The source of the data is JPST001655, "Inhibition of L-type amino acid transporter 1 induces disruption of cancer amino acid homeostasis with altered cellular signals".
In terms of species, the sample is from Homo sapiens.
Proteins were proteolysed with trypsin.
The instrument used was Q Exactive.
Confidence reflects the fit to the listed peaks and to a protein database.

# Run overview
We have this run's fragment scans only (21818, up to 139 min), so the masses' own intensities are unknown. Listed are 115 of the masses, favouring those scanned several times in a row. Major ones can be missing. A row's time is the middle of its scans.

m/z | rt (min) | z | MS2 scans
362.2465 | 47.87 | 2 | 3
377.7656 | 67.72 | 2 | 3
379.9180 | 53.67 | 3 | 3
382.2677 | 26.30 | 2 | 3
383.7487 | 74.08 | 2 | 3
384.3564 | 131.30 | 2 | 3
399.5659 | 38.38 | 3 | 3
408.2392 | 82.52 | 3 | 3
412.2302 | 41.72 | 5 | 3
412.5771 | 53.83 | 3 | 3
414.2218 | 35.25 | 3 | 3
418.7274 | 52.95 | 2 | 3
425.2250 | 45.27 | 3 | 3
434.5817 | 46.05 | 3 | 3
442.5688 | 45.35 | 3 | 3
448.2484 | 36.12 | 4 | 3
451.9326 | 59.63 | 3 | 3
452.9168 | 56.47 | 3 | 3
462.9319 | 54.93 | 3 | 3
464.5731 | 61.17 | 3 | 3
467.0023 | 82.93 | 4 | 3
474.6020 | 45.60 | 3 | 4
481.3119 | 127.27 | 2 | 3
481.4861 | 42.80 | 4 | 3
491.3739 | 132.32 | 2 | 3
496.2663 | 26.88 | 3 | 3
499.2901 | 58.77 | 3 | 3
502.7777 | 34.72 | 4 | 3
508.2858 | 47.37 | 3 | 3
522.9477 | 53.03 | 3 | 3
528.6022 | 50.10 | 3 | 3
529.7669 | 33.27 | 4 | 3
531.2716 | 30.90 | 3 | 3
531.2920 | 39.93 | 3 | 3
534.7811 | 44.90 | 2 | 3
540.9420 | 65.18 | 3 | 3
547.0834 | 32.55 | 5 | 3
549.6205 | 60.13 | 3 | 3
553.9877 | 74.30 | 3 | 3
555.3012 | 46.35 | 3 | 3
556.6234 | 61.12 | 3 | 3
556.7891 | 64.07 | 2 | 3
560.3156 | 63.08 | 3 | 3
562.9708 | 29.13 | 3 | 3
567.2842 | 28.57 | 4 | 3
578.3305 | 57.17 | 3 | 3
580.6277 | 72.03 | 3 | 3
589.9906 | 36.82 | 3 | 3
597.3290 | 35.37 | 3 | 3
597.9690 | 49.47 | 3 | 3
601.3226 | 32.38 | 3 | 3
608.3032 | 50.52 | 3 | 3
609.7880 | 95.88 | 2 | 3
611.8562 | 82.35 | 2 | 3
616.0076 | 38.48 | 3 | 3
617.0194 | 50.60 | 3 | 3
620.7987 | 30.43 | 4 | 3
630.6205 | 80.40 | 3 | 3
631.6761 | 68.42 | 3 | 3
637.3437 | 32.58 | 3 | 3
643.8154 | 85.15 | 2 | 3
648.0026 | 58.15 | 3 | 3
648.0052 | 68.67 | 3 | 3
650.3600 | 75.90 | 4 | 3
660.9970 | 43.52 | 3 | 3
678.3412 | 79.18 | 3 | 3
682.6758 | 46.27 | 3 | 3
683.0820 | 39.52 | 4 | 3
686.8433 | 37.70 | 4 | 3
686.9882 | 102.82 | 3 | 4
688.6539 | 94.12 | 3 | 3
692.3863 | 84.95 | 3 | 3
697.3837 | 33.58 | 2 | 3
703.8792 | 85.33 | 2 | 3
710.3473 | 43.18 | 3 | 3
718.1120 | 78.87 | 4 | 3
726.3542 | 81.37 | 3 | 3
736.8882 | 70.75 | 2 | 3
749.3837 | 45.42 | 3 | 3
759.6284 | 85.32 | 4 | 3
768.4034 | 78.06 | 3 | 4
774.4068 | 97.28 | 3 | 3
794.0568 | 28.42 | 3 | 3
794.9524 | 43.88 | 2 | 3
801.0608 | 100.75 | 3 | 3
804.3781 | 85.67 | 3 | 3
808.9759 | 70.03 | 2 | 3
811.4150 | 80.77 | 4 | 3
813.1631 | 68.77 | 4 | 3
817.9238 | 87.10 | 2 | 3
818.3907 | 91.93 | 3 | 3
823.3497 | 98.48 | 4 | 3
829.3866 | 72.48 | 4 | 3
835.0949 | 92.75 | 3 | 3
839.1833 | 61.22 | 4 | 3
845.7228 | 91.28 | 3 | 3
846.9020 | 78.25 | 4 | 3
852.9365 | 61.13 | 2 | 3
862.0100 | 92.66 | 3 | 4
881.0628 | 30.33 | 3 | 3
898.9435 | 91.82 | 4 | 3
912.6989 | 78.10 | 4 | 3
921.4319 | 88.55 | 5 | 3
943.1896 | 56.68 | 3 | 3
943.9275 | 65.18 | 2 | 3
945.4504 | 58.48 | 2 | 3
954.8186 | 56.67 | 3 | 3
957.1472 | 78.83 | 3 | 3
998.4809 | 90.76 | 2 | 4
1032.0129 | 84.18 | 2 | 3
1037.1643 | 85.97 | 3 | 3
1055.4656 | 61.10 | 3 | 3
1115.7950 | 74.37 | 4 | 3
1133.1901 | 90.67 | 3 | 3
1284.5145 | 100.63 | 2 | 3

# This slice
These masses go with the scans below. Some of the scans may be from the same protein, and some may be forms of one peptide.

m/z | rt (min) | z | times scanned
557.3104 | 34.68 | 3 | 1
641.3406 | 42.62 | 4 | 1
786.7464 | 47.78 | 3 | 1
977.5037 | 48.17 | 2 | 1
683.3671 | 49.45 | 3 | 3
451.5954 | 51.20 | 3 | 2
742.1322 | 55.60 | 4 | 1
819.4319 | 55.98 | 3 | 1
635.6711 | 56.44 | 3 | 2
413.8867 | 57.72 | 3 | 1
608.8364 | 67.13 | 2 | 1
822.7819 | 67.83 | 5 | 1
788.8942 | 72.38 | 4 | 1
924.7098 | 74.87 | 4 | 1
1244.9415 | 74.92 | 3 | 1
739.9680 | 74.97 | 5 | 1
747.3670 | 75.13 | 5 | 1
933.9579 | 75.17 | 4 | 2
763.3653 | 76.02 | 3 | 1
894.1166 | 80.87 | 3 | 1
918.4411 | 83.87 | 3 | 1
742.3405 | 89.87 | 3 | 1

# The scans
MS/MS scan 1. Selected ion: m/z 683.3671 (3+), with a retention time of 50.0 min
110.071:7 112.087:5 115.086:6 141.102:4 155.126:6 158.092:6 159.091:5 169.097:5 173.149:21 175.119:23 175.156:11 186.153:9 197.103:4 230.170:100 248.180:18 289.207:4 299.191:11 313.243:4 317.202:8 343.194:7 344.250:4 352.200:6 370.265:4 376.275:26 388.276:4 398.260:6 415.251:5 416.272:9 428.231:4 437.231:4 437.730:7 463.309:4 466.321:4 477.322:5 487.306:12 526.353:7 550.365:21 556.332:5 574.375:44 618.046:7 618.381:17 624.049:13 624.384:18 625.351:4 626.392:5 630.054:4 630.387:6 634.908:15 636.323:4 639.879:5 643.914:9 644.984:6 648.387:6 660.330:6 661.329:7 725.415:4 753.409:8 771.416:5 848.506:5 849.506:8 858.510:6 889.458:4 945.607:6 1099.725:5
Assignment: [+229.1629]-SVAS[+79.9663]S[+79.9663]QPAK[+229.1629]PTK[+229.1629] (99%)
What each peak is:
mz,ion
230.170,cleaved tag
574.375,y_3
376.275,y_1
550.365,y_6++
487.306,b_3
416.272,b_2
317.202,b_1
526.353,PAK[+229.1629] internal
398.260,b_2-H2O
556.332,b_4-H3PO4
477.322,y_2
1099.725,y_6
466.321,y_4++
289.207,a_1
388.276,a_2

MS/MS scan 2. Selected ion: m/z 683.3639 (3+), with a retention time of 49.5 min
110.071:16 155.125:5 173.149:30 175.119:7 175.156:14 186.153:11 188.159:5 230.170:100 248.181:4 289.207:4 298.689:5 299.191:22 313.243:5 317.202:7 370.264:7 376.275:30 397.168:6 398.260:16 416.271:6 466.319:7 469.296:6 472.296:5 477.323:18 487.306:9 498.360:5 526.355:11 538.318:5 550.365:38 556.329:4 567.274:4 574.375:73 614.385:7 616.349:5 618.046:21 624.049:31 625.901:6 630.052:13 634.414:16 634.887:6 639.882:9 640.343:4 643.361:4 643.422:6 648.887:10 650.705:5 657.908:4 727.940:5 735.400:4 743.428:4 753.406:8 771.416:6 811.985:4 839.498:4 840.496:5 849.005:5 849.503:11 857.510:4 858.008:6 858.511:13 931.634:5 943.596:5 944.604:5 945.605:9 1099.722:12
Same precursor as scan 1. A modification may sit on another residue here, which would move the fragments between the two sites. The peaks in common include that scan's y_1, y_2, y_3, y_4++, y_6 and y_6++.
Assignment: [+229.1629]-S[+79.9663]VASS[+79.9663]QPAK[+229.1629]PTK[+229.1629] (60%); [+229.1629]-S[+79.9663]VAS[+79.9663]SQPAK[+229.1629]PTK[+229.1629] (25%); [+229.1629]-SVAS[+79.9663]S[+79.9663]QPAK[+229.1629]PTK[+229.1629] (10%)
Localization is not certain.
What each peak is under the best match:
mz,ion
230.170,cleaved tag
574.375,y_3
550.365,y_6++
376.275,y_1
477.323,y_2
398.260,b_2-H3PO4
1099.722,y_6
526.355,PAK[+229.1629] internal
466.319,y_4++
397.168,b_1
469.296,b_3-H3PO4
727.940,y_10-H3PO4++
650.705,parent-H3PO4+++
931.634,y_4
567.274,b_3
556.329,b_4-H3PO4

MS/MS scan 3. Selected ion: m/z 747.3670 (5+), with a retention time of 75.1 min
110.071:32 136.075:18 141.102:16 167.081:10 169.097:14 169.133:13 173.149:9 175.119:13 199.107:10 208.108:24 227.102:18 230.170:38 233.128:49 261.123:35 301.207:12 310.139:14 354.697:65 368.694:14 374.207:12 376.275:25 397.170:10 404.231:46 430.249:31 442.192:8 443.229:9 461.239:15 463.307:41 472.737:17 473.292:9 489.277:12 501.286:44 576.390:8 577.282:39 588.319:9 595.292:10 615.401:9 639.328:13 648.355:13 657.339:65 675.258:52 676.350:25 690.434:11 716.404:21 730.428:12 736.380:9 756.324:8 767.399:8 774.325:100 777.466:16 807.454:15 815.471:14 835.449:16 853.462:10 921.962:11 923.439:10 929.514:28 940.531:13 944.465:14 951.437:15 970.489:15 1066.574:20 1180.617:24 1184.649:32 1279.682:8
Assignment: [+229.1629]-AEASS[+79.9663]PVPYLSPETNPASSTSAVNHNVNLTNVR (90%)
What each peak is:
mz,ion
657.339,b_5-H3PO4
501.286,b_3
230.170,cleaved tag
110.071,imm. H
430.249,b_2
929.514,y_8
1180.617,y_10
716.404,y_6
1066.574,y_9
136.075,imm. Y
951.437,b_7
461.239,PYLS internal
815.471,y_7
175.119,y_1
489.277,y_4
301.207,b_1
374.207,PYL internal
923.439,a_7
853.462,b_7-H3PO4
473.292,a_3
588.319,b_4
1279.682,y_11
442.192,PETN internal

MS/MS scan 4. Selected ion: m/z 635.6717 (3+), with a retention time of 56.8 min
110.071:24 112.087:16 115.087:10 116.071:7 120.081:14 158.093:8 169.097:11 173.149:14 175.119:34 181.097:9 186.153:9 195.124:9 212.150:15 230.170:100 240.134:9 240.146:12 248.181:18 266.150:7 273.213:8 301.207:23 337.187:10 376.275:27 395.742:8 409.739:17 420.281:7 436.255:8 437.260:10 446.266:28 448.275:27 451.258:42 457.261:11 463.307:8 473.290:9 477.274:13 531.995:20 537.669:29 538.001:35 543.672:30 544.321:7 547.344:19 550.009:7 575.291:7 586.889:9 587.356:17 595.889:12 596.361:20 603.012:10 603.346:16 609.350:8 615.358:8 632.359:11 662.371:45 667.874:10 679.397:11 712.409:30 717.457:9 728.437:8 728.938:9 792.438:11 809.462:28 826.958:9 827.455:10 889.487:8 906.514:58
Assignment: [+229.1629]-AFVDRT[+79.9663]PPPAAVAQR (99%)
What each peak is:
mz,ion
230.170,cleaved tag
906.514,y_9
662.371,b_4
451.258,b_6-H3PO4++
175.119,y_1
712.409,y_7
809.462,y_8
448.275,b_2
301.207,b_1
547.344,b_3
409.739,b_5++
603.346,parent-H3PO4+++ M+1
112.087,imm. R-NH3
120.081,imm. F
792.438,y_8-NH3
632.359,b_10-H3PO4++
667.874,b_11-H3PO4++
337.187,PPAA internal
603.012,parent-H3PO4+++
240.134,PAA internal
273.213,a_1
615.358,y_6
889.487,y_9-NH3
436.255,PPAAV internal
158.093,y_1-NH3
544.321,y_5
420.281,a_2
266.150,PPA internal

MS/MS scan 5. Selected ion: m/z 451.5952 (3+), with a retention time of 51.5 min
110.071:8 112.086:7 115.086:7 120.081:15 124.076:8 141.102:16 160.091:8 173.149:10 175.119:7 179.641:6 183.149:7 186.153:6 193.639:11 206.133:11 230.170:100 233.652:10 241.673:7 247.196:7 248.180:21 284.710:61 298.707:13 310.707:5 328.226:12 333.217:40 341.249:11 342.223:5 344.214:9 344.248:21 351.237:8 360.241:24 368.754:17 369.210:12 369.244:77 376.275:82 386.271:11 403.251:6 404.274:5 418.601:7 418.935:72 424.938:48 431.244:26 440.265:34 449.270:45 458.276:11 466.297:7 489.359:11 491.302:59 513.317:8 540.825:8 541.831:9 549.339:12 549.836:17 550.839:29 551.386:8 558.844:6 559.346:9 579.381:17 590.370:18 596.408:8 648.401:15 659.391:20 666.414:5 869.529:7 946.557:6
Assignment: [+229.1629]-RPLS[+79.9663]VDK[+229.1629] (99%)
What each peak is:
mz,ion
230.170,cleaved tag
376.275,y_1
418.935,parent-H3PO4+++
491.302,y_2
333.217,b_4-H3PO4++
440.265,b_6-H3PO4++
659.391,y_4-H3PO4
590.370,y_3
579.381,b_3-NH3
298.707,b_3++
193.639,b_1++
386.271,b_1
233.652,b_2-NH3++
596.408,b_3
466.297,b_2-NH3
112.086,imm. R-NH3
869.529,y_6-H3PO4

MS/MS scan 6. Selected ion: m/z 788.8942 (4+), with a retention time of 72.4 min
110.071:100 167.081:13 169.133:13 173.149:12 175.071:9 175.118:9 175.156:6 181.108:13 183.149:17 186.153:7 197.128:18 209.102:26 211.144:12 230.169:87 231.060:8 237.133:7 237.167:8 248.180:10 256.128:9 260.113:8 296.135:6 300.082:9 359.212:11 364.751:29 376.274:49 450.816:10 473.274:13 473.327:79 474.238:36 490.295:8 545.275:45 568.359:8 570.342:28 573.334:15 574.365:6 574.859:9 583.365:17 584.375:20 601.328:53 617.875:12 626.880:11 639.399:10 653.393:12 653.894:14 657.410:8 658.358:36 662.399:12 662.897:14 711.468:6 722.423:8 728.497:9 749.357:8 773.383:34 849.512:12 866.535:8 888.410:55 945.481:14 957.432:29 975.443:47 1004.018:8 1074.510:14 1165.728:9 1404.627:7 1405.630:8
Assignment: [+229.1629]-EDALDDNVSSSSVHDSPLASS[+79.9663]PVRK[+229.1629] picked at isotope +2 (55%); [+229.1629]-EDALDDNVSSSSVHDSPLAS[+79.9663]SPVRK[+229.1629] picked at isotope +2 (30%); something else (15%)
Localization is not certain.
What each peak is under the best match:
mz,ion
110.071,imm. H
230.169,cleaved tag
888.410,b_6
376.274,y_1
545.275,b_3
474.238,b_2
658.358,b_4
773.383,b_5
364.751,y_4++
583.365,y_9-H3PO4++
626.880,y_10-H3PO4++
359.212,b_1
728.497,y_4
1165.728,y_9-H3PO4
711.468,y_4-NH3

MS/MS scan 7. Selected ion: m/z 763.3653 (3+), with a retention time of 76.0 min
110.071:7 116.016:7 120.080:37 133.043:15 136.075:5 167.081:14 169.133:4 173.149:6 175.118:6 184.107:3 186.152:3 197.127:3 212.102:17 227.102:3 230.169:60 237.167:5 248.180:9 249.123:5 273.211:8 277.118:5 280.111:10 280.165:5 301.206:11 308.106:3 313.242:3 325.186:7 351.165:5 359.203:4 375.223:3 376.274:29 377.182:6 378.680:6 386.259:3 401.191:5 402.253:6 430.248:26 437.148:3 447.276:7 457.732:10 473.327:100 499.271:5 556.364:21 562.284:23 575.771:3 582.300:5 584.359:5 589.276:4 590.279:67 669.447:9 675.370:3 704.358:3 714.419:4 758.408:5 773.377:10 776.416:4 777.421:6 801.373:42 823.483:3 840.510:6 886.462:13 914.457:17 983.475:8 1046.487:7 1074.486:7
Assignment: [+229.1629]-AEC[+57.0215]PNLC[+57.0215]FEGNLT[+79.9663]PK[+229.1629] (99%)
What each peak is:
mz,ion
473.327,y_2
590.279,b_3
230.169,cleaved tag
801.373,b_5
120.080,imm. F
376.274,y_1
430.248,b_2
562.284,a_3
556.364,y_3-H3PO4
914.457,b_6
212.102,PN internal
133.043,imm. C(cam)
886.462,a_6
301.206,b_1
773.377,a_5
280.111,C[+57.0215]F-CO internal
669.447,y_4-H3PO4
273.211,a_1
1074.486,b_7
325.186,PNL internal
1046.487,a_7
840.510,y_6-H3PO4
402.253,a_2
249.123,FE-CO internal
277.118,FE internal
237.167,y_2++
184.107,PN-CO internal
308.106,C[+57.0215]F internal
437.148,C[+57.0215]FE internal

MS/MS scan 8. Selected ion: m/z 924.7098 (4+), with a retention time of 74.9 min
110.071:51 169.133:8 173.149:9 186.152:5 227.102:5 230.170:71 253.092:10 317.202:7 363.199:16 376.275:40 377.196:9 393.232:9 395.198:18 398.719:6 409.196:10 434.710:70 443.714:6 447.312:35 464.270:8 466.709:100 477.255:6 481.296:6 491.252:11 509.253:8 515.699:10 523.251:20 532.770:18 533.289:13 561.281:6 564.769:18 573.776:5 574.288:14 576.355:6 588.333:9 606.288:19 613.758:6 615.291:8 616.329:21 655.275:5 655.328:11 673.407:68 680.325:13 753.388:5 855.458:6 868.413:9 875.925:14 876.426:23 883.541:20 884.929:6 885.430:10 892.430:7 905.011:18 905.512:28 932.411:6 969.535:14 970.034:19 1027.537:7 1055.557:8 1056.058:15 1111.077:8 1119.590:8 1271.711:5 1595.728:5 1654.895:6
Assignment: [+229.1629]-SFS[+79.9663]M[+15.9949]HDLTTIQGDEPVGQRPYQPLPEAK[+229.1629] (99%)
What each peak is:
mz,ion
466.709,b_6-H3PO4++
230.170,cleaved tag
673.407,y_4
110.071,imm. H
376.275,y_1
447.312,y_2
905.512,y_14++ M+1
883.541,y_6
523.251,b_7-H3PO4++
970.034,y_15++ M+1
905.011,y_14++
1056.058,y_17++ M+1
969.535,y_15++
533.289,b_3-H3PO4
680.325,b_4-H3PO4
409.196,b_5-H3PO4++
515.699,b_6++
253.092,HD internal
1111.077,y_18-NH3++
1055.557,y_17++
1119.590,y_18++
464.270,b_2
317.202,b_1
576.355,y_3
613.758,b_8-H2O++
932.411,b_6-H3PO4
1271.711,y_9
227.102,EP internal
573.776,b_8-H3PO4++

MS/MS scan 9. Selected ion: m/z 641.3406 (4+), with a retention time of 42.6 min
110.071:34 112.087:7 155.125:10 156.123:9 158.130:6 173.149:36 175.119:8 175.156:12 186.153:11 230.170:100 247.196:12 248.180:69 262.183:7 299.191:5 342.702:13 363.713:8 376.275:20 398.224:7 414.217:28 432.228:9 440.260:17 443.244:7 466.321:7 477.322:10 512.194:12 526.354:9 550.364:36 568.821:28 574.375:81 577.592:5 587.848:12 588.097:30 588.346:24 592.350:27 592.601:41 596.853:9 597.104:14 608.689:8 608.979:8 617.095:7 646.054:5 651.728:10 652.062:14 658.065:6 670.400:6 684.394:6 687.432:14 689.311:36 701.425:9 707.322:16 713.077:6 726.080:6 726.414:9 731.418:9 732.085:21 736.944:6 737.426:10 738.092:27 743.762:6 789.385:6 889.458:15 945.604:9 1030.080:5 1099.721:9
Relative to scan 1, this peptide measures about 514.25 Da heavier. Recurring here: scan 1's y_1, y_2, y_3, y_4++, y_6 and y_6++.
Assignment: [+229.1629]-S[+79.9663]DRRS[+79.9663]VASSQPAK[+229.1629]PTK[+229.1629] (90%); [+229.1629]-S[+79.9663]DRRSVAS[+79.9663]SQPAK[+229.1629]PTK[+229.1629] (5%)
Localization is not certain.
What each peak is under the best match:
mz,ion
230.170,cleaved tag
574.375,y_3
550.364,y_6++
414.217,b_2-H3PO4
376.275,y_1
512.194,b_2
477.322,y_2
726.414,b_4-H3PO4
526.354,PAK[+229.1629] internal
701.425,y_9++
1099.721,y_6
363.713,b_4-H3PO4++
466.321,y_4++
112.087,imm. R-NH3
736.944,y_10++

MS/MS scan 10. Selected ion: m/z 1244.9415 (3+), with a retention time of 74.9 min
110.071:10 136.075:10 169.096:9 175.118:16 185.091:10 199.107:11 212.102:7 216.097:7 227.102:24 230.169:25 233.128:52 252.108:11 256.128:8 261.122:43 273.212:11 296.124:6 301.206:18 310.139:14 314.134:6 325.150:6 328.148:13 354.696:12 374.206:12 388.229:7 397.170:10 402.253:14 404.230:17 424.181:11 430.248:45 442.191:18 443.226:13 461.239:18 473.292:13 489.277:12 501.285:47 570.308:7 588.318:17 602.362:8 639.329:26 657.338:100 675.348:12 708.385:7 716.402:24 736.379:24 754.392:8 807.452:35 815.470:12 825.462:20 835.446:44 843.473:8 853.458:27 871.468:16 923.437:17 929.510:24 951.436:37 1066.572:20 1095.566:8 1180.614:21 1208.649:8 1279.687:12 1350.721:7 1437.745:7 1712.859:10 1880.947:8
Same neutral mass as scan 3, in a different charge state and at about the same time. The peaks in common include scan 3's y_1, y_4, y_6, y_7, y_8, y_9, y_10 and y_11.
Assignment: [+229.1629]-AEASS[+79.9663]PVPYLSPETNPASSTSAVNHNVNLTNVR (85%); [+229.1629]-AEASSPVPY[+79.9663]LSPETNPASSTSAVNHNVNLTNVR (10%)
Localization is not certain.
What each peak is under the best match:
mz,ion
657.338,b_5-H3PO4
233.128,PY-CO internal
501.285,b_3
430.248,b_2
261.122,PY internal
951.436,b_7
853.458,b_7-H3PO4
230.169,cleaved tag
716.402,y_6
929.510,y_8
227.102,PE internal
1180.614,y_10
1066.572,y_9
442.191,PETN internal
461.239,PYLS internal
301.206,b_1
588.318,b_4
923.437,a_7
175.118,y_1
310.139,PET-H2O internal
402.253,a_2
443.226,NLTN internal
473.292,a_3
328.148,PET internal
815.470,y_7
374.206,PYL internal
489.277,y_4
1279.687,y_11
273.212,a_1
199.107,PE-CO internal
252.108,NH internal
1712.859,y_16
136.075,imm. Y
110.071,imm. H
185.091,SP internal
169.096,PA internal
1880.947,y_18
602.362,y_5
256.128,PAS internal
754.392,b_6-H3PO4
570.308,b_4-H2O
388.229,y_3
212.102,NP internal
1437.745,y_13
1350.721,y_12
216.097,TN internal
296.124,SPE-H2O internal
314.134,SPE internal

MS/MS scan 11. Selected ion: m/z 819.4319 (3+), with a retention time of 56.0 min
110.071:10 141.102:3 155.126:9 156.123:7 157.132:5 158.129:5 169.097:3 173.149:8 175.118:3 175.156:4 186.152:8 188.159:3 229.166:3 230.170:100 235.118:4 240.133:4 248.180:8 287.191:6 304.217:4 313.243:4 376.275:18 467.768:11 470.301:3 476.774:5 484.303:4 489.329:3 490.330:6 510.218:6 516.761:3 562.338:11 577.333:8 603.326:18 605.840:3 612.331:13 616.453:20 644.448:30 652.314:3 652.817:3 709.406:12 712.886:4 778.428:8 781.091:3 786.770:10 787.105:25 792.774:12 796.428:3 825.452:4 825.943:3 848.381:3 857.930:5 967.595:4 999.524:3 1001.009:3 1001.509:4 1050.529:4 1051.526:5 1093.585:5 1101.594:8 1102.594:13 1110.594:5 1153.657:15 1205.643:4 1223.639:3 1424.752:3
Assignment: [+229.1629]-GK[+229.1629]PPEADGVDRS[+79.9663]FGEK[+229.1629] (99%)
What each peak is:
mz,ion
230.170,cleaved tag
644.448,b_2
787.105,parent-H3PO4+++ M+1
616.453,a_2
376.275,y_1
603.326,y_9-H3PO4++
1153.657,b_7
709.406,y_4
467.768,y_6-H3PO4++
562.338,y_3
786.770,parent-H3PO4+++
577.333,b_7++
778.428,y_5-H3PO4
510.218,PPEAD internal
287.191,b_1
857.930,y_14-H3PO4++
484.303,b_5++
967.595,b_5
1205.643,y_9-H3PO4
825.452,b_12-H3PO4++
712.886,b_10++
605.840,b_8++
516.761,y_6++
652.817,y_9++ M+1
652.314,y_9++

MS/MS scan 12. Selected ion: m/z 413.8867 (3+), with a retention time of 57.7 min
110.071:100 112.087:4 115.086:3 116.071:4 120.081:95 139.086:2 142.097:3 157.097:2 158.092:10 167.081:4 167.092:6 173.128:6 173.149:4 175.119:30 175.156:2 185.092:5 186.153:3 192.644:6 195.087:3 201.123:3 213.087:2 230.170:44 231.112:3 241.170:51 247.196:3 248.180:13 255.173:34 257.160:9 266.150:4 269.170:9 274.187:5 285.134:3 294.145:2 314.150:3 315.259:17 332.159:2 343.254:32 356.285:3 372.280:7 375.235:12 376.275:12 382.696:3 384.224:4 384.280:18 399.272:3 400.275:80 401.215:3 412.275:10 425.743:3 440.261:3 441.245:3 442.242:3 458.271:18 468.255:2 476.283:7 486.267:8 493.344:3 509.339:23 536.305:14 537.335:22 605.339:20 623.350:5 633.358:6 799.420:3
Assignment: [+229.1629]-LGHFT[+79.9663]TVR (99%)
What each peak is:
mz,ion
110.071,imm. H
120.081,imm. F
400.275,b_2
230.170,cleaved tag
343.254,b_1
175.119,y_1
509.339,a_3
537.335,b_3
605.339,y_5-H3PO4
458.271,y_4-H3PO4
315.259,a_1
375.235,y_3
158.092,y_1-NH3
257.160,y_2-NH3
269.170,b_3++
372.280,a_2
173.128,TV-CO internal
167.092,GH-CO internal
274.187,y_2
384.224,b_5-H3PO4++
112.087,imm. R-NH3
285.134,HF internal
799.420,y_7-H3PO4
195.087,GH internal
201.123,TV internal

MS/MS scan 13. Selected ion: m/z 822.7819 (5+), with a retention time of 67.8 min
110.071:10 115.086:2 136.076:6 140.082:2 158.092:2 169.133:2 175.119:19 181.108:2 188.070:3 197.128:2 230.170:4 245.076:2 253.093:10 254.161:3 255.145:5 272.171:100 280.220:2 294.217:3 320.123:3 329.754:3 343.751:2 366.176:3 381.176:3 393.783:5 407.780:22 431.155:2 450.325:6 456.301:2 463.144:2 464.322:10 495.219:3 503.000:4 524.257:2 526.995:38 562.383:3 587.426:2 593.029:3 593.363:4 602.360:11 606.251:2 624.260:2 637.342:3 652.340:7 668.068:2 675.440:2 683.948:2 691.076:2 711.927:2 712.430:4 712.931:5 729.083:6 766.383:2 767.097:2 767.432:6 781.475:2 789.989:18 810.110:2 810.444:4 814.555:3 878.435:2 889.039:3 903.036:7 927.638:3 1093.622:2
Assignment: [+229.1629]-K[+229.1629]VQIPVSRPDPEPVS[+79.9663]DNEEDSY[+79.9663]DEEIHDPR (35%); [+229.1629]-K[+229.1629]VQIPVSRPDPEPVSDNEEDS[+79.9663]Y[+79.9663]DEEIHDPR (25%); [+229.1629]-K[+229.1629]VQIPVSRPDPEPVS[+79.9663]DNEEDS[+79.9663]YDEEIHDPR (25%)
Localization is not certain.
What each peak is under the best match:
mz,ion
272.171,y_2
526.995,b_10+++
407.780,b_3++
175.119,y_1
789.989,b_10++
602.360,b_12+++
253.093,HD internal
110.071,imm. H
464.322,b_4++
903.036,b_12++
652.340,PVSRPD internal
136.076,imm. Y
255.145,y_2-NH3
230.170,cleaved tag
814.555,b_3
366.176,IHD internal
562.383,b_6++
254.161,y_2-H2O
495.219,EIHD internal
927.638,b_4
294.217,b_1++
637.342,y_5
683.948,b_8++
343.751,b_2++
524.257,y_4
169.133,PV-CO internal
158.092,y_1-NH3
675.440,b_8-NH3++
197.128,PV internal
781.475,b_10-NH3++
766.383,y_6
587.426,b_1
456.301,b_8+++
245.076,ED internal

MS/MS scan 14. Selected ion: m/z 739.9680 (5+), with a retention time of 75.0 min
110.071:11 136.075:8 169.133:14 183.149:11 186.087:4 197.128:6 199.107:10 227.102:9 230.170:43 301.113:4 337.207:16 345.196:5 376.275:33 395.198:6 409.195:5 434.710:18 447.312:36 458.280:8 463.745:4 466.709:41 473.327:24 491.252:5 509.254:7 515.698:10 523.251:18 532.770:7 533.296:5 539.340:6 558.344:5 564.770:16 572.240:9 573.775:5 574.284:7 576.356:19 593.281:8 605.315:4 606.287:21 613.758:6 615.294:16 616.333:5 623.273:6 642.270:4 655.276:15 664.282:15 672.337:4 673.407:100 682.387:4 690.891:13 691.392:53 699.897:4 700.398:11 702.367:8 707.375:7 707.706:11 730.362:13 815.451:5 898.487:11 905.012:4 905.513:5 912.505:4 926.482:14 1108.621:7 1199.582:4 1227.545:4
Assignment: [+229.1629]-SFS[+79.9663]M[+15.9949]HDLTTIQGDEPVGQRPYQPLPEAK[+229.1629] (45%); [+229.1629]-S[+79.9663]FSM[+15.9949]HDLTTIQGDEPVGQRPYQPLPEAK[+229.1629] (45%)
Localization is not certain.
What each peak is under the best match:
mz,ion
673.407,y_4
230.170,cleaved tag
466.709,b_6-H3PO4++
447.312,y_2
376.275,y_1
576.356,y_3
523.251,b_7-H3PO4++
337.207,y_4++
664.282,b_9-H2O++
169.133,PV-CO internal
110.071,imm. H
515.698,b_6++
199.107,EP-CO internal
227.102,EP internal
572.240,b_7++
136.075,imm. Y
613.758,b_8-H2O++
197.128,PV internal
905.513,y_14++ M+1
409.195,b_5-H3PO4++
558.344,y_3-H2O
533.296,b_3-H3PO4
573.775,b_8-H3PO4++
905.012,y_14++
186.087,QG internal
301.113,QGD internal

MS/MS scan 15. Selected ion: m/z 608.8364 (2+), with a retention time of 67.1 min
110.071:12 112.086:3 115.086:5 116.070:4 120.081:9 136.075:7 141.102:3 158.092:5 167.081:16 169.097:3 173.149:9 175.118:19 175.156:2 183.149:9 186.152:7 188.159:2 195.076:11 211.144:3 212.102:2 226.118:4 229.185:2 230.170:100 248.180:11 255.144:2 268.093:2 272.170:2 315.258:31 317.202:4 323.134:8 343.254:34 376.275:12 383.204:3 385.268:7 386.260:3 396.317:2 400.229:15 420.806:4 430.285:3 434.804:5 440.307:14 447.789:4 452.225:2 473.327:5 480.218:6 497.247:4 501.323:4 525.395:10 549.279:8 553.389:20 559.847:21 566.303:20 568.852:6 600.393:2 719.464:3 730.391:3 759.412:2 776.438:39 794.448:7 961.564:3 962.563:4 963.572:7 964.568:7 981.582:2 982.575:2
Assignment: [+229.1629]-LPIPS[+79.9663]PQR (95%)
What each peak is:
mz,ion
230.170,cleaved tag
776.438,y_7-H3PO4
343.254,b_1
315.258,a_1
559.847,parent-H3PO4++
566.303,y_5-H3PO4
553.389,b_3
175.118,y_1
400.229,y_3
440.307,b_2
525.395,a_3
158.092,y_1-NH3
383.204,y_3-NH3
112.086,imm. R-NH3
719.464,b_5-H3PO4

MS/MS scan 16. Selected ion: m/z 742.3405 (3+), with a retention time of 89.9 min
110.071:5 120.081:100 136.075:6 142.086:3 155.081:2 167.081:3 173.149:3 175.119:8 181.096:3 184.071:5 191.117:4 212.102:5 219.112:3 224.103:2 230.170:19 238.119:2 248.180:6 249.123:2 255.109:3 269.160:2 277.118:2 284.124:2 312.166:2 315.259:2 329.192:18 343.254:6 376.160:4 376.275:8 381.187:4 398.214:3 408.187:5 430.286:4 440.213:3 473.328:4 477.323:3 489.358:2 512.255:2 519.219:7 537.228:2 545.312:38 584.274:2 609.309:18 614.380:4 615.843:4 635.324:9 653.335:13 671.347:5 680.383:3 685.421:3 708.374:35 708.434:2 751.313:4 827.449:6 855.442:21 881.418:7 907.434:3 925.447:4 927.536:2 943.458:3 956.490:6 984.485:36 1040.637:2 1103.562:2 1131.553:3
Assignment: [+229.1629]-ISDYFEFAGGSAPGTS[+79.9663]PGR (95%)
What each peak is:
mz,ion
120.081,imm. F
545.312,b_3
984.485,b_6
708.374,b_4
855.442,b_5
230.170,cleaved tag
329.192,y_3
653.335,y_7-H3PO4
175.119,y_1
343.254,b_1
136.075,imm. Y
956.490,a_6
827.449,a_5
376.160,y_7++
191.117,FA-CO internal
751.313,y_7
925.447,y_11-H3PO4
430.286,b_2
1131.553,b_7
219.112,FA internal
398.214,y_4-H3PO4
680.383,a_4
155.081,PG internal
277.118,FE internal
312.166,y_3-NH3
249.123,FE-CO internal
315.259,a_1
1103.562,a_7

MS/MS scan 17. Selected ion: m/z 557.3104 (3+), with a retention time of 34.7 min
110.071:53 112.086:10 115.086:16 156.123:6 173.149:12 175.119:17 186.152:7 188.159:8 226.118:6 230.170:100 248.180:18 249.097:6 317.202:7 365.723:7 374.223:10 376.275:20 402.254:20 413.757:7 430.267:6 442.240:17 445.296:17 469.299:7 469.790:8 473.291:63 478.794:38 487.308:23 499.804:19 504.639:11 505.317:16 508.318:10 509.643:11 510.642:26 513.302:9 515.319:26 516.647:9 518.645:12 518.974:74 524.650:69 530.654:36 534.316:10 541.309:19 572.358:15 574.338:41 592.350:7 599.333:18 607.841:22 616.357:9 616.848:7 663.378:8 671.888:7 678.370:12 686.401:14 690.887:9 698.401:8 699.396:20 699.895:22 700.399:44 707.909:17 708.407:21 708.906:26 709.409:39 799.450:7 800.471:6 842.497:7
Assignment: [+229.1629]-SGVVNRRS[+79.9663]EK[+229.1629] (99%)
What each peak is:
mz,ion
230.170,cleaved tag
524.650,parent-H3PO4+++
473.291,b_3
574.338,y_3-H3PO4
487.308,y_2-H2O
376.275,y_1
499.804,b_7++
445.296,a_3
505.317,y_2
572.358,b_4
686.401,b_5
534.316,b_8-H3PO4++
112.086,imm. R-NH3
374.223,b_2
317.202,b_1
842.497,b_6
365.723,y_4-H3PO4++

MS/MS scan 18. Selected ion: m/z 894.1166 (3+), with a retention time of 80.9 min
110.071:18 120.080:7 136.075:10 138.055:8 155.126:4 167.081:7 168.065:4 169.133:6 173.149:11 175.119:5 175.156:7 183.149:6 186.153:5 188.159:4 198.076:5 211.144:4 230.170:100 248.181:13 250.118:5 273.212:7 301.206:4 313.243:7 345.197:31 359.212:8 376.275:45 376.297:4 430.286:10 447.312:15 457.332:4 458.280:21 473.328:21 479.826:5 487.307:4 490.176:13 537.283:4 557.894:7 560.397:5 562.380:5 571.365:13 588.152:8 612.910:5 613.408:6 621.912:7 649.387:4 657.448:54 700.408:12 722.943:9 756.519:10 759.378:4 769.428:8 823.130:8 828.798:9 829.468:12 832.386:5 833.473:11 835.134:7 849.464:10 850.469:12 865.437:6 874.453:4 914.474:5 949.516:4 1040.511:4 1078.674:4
Assignment: [+229.1629]-DLLES[+79.9663]S[+79.9663]SDSDEK[+229.1629]VPLAK[+229.1629] (35%); [+229.1629]-DLLES[+79.9663]SS[+79.9663]DSDEK[+229.1629]VPLAK[+229.1629] (35%); [+229.1629]-DLLESS[+79.9663]S[+79.9663]DSDEK[+229.1629]VPLAK[+229.1629] (20%)
Localization is not certain.
What each peak is under the best match:
mz,ion
230.170,cleaved tag
657.448,y_4
376.275,y_1
345.197,b_1
458.280,b_2
447.312,y_2
571.365,b_3
700.408,b_4
430.286,a_2
756.519,y_5
722.943,y_9++
769.428,b_5-H3PO4
621.912,y_7++
613.408,y_7-H2O++ M+1
612.910,y_7-H2O++
560.397,y_3

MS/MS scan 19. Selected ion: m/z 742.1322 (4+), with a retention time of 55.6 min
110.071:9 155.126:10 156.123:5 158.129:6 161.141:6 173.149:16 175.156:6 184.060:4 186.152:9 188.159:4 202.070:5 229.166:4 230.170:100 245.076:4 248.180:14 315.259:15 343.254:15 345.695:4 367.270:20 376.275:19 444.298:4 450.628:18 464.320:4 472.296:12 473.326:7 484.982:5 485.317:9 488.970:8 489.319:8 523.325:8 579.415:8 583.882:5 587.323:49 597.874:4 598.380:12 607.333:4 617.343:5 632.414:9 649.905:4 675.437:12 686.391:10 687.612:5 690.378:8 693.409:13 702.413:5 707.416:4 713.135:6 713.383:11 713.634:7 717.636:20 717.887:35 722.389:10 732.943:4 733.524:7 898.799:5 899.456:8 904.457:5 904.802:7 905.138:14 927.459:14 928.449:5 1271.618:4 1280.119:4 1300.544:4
Assignment: unknown

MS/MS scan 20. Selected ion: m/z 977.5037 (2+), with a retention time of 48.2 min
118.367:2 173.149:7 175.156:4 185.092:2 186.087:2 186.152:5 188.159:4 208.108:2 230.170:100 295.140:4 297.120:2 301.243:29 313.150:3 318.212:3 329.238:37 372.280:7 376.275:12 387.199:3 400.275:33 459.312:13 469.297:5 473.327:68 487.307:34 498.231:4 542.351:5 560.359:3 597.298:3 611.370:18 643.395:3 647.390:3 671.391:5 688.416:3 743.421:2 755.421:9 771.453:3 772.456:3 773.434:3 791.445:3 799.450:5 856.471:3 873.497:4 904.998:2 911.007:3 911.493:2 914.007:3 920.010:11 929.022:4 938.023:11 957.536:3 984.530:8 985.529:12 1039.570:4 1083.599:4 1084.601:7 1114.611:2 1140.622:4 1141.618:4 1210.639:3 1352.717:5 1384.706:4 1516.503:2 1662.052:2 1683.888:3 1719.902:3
Assignment: [+229.1629]-VASPSQGQVGS[+79.9663]SSPK[+229.1629] (95%)
What each peak is:
mz,ion
230.170,cleaved tag
473.327,y_2
329.238,b_1
487.307,b_3
400.275,b_2
301.243,a_1
459.312,a_3
376.275,y_1
984.530,b_8
372.280,a_2
671.391,b_5
799.450,b_6
542.351,y_3-H2O
469.297,b_3-H2O
498.231,PSQGQ internal
295.140,PSQ-H2O internal
1141.618,b_10 M+1
1140.622,b_10
1083.599,b_9
313.150,PSQ internal
560.359,y_3
856.471,b_7
597.298,PSQGQV internal
773.434,y_6-H3PO4
647.390,y_4
643.395,a_5
771.453,a_6
186.087,QG internal
185.092,SP internal

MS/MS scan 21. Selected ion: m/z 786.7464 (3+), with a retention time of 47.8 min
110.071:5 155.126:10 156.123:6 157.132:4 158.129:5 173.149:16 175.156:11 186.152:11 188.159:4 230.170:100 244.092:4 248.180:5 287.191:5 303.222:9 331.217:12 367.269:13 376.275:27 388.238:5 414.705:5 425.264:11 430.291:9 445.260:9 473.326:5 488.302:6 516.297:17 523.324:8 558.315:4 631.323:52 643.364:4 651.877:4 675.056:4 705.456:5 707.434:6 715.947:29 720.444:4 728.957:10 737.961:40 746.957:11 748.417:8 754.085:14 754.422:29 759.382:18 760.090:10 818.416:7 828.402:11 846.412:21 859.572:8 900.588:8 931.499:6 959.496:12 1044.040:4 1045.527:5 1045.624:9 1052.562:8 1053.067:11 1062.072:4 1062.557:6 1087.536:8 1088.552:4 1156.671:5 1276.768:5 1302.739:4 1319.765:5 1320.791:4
Assignment: [+229.1629]-TGGADQSLQQGEGS[+79.9663]K[+229.1629]K[+229.1629] (99%)
What each peak is:
mz,ion
230.170,cleaved tag
631.323,b_5
754.422,parent-H3PO4+++ M+1
376.275,y_1
846.412,b_7
759.382,b_6
516.297,b_4
754.085,parent-H3PO4+++
367.269,y_2++
331.217,b_1
959.496,b_8
828.402,b_7-H2O
445.260,b_3
430.291,y_4-H3PO4++
303.222,a_1
523.324,y_6-H3PO4++
859.572,y_4-H3PO4
818.416,a_7
488.302,a_4
931.499,a_8
388.238,b_2
244.092,GAD internal

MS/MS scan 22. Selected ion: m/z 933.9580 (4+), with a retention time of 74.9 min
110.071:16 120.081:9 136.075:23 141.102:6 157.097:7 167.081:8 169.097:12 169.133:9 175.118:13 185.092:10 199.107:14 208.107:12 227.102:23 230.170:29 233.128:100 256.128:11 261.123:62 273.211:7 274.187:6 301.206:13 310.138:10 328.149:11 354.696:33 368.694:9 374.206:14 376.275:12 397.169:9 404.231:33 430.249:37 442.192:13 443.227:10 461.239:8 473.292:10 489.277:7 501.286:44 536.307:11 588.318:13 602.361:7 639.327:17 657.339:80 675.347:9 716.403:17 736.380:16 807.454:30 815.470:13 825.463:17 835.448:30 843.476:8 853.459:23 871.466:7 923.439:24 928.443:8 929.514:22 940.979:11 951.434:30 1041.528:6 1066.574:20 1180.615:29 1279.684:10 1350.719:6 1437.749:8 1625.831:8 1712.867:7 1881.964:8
The same neutral mass as scan 10, in a different charge state and at about the same time. Shared peaks include scan 10's y_7, y_8, y_9, y_10, y_11, y_12, y_13 and y_16.
Assignment: [+229.1629]-AEASS[+79.9663]PVPYLSPETNPASSTSAVNHNVNLTNVR (90%)
What each peak is:
mz,ion
233.128,PY-CO internal
657.339,b_5-H3PO4
261.123,PY internal
501.286,b_3
430.249,b_2
951.434,b_7
1180.615,y_10
230.170,cleaved tag
923.439,a_7
853.459,b_7-H3PO4
227.102,PE internal
136.075,imm. Y
929.514,y_8
1066.574,y_9
716.403,y_6
110.071,imm. H
374.206,PYL internal
199.107,PE-CO internal
301.206,b_1
588.318,b_4
442.192,PETN internal
175.118,y_1
815.470,y_7
169.097,PA internal
256.128,PAS internal
328.149,PET internal
940.979,y_18++
443.227,NLTN internal
1279.684,y_11
473.292,a_3
185.092,SP internal
310.138,PET-H2O internal
461.239,PYLS internal
1625.831,y_15
167.081,SP-H2O internal
1437.749,y_13
1712.867,y_16
489.277,y_4
273.211,a_1
157.097,SP-CO internal
602.361,y_5
141.102,PA-CO internal
274.187,y_2
1350.719,y_12

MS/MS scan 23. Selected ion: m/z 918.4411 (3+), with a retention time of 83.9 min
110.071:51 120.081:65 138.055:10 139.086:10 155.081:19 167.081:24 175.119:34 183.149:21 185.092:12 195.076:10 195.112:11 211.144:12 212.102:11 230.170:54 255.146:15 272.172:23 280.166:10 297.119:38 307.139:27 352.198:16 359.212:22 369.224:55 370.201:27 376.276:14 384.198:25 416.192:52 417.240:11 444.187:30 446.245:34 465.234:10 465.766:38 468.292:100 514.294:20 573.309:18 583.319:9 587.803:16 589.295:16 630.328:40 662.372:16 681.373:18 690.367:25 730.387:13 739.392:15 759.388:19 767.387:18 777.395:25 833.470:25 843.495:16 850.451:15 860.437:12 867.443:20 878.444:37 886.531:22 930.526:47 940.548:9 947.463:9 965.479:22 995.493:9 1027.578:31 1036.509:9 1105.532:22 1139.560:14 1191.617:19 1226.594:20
Assignment: [+229.1629]-LDDGHLNNS[+79.9663]LSSPVQADVYFPR (55%); [+229.1629]-LDDGHLNNSLSS[+79.9663]PVQADVYFPR (25%); [+229.1629]-LDDGHLNNSLS[+79.9663]SPVQADVYFPR (5%)
Localization is not certain.
What each peak is under the best match:
mz,ion
120.081,imm. F
230.170,cleaved tag
110.071,imm. H
630.328,b_4
175.119,y_1
384.198,b_5++
272.172,y_2
867.443,y_7
1191.617,y_10
573.309,b_3
767.387,b_5
681.373,y_5
587.803,y_10-NH3++
589.295,b_9-H3PO4++
255.146,y_2-NH3
739.392,a_5
995.493,y_8
Probably co-isolated: [+229.1629]-ESPFSTSAS[+79.9663]PLLSGSQHFDVPPR/3 at m/z 918.11, with y_3 369.224, b_2 446.245, y_4 468.292, y_5 583.319, b_4 690.367, y_6 730.387, b_5 777.395, b_6 878.444, b_7 965.479, b_8 1036.509, y_10 1139.560, y_11 1226.594

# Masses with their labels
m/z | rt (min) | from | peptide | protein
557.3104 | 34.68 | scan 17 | [+229.1629]-SGVVNRRS[+79.9663]EK[+229.1629] | TJP1
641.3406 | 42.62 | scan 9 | [+229.1629]-S[+79.9663]DRRS[+79.9663]VASSQPAK[+229.1629]PTK[+229.1629] (site uncertain) | TJP1
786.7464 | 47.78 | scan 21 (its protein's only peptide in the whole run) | [+229.1629]-TGGADQSLQQGEGS[+79.9663]K[+229.1629]K[+229.1629] | SRP19 (rests on one peptide)
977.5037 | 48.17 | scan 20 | [+229.1629]-VASPSQGQVGS[+79.9663]SSPK[+229.1629] | PKP4
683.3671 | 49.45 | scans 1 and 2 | [+229.1629]-SVAS[+79.9663]S[+79.9663]QPAK[+229.1629]PTK[+229.1629] | TJP1
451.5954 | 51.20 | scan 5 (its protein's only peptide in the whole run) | [+229.1629]-RPLS[+79.9663]VDK[+229.1629] | CRTC1 (rests on one peptide)
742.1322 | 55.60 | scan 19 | not assigned | -
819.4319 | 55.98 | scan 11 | [+229.1629]-GK[+229.1629]PPEADGVDRS[+79.9663]FGEK[+229.1629] | TJP1
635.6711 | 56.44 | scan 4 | [+229.1629]-AFVDRT[+79.9663]PPPAAVAQR | TJAP1
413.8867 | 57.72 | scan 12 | [+229.1629]-LGHFT[+79.9663]TVR | TLK2 (or a close relative)
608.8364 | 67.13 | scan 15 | [+229.1629]-LPIPS[+79.9663]PQR | HIRA
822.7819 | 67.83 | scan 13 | [+229.1629]-K[+229.1629]VQIPVSRPDPEPVS[+79.9663]DNEEDSY[+79.9663]DEEIHDPR (site uncertain) | TJP1
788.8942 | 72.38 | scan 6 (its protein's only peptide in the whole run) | [+229.1629]-EDALDDNVSSSSVHDSPLASS[+79.9663]PVRK[+229.1629] picked at isotope +2 (site uncertain) | RGPD1 (or a close relative) (rests on one peptide)
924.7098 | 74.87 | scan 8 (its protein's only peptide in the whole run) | [+229.1629]-SFS[+79.9663]M[+15.9949]HDLTTIQGDEPVGQRPYQPLPEAK[+229.1629] | REEP3 (rests on one peptide)
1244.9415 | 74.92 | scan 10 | [+229.1629]-AEASS[+79.9663]PVPYLSPETNPASSTSAVNHNVNLTNVR (site uncertain) | TJP1
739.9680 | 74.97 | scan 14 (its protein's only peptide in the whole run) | [+229.1629]-SFS[+79.9663]M[+15.9949]HDLTTIQGDEPVGQRPYQPLPEAK[+229.1629] (site uncertain) | REEP3 (rests on one peptide)
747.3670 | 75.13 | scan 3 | [+229.1629]-AEASS[+79.9663]PVPYLSPETNPASSTSAVNHNVNLTNVR | TJP1
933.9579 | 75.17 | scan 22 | [+229.1629]-AEASS[+79.9663]PVPYLSPETNPASSTSAVNHNVNLTNVR | TJP1
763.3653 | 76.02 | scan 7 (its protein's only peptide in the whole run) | [+229.1629]-AEC[+57.0215]PNLC[+57.0215]FEGNLT[+79.9663]PK[+229.1629] | LIAT1 (rests on one peptide)
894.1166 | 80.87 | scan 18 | [+229.1629]-DLLES[+79.9663]S[+79.9663]SDSDEK[+229.1629]VPLAK[+229.1629] (site uncertain) | HIRA
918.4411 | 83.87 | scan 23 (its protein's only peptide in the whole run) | [+229.1629]-LDDGHLNNS[+79.9663]LSSPVQADVYFPR (site uncertain) | LGALSL (rests on one peptide)
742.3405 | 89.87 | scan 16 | [+229.1629]-ISDYFEFAGGSAPGTS[+79.9663]PGR | TLK2

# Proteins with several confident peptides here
- Scans 1, 2, 3, 9, 10, 11, 13, 17 and 22: 6 peptides of Tight junction protein 1 (TJP1, Q07157). These scans cover residues 111-140, 144-153, 171-186, 923-955 and 1402-1417 of its 1748 residues.
- Scans 12 and 16: 2 peptides of Serine/threonine-protein kinase tousled-like 2 (TLK2, Q86UE8). These scans cover residues 84-102 and 296-303 of its 772 residues. 1 of the peptides could also come from a close relative.
- Scans 15 and 18: 2 peptides of Protein HIRA (HIRA, P54198). These scans cover residues 606-622 and 683-690 of its 1017 residues.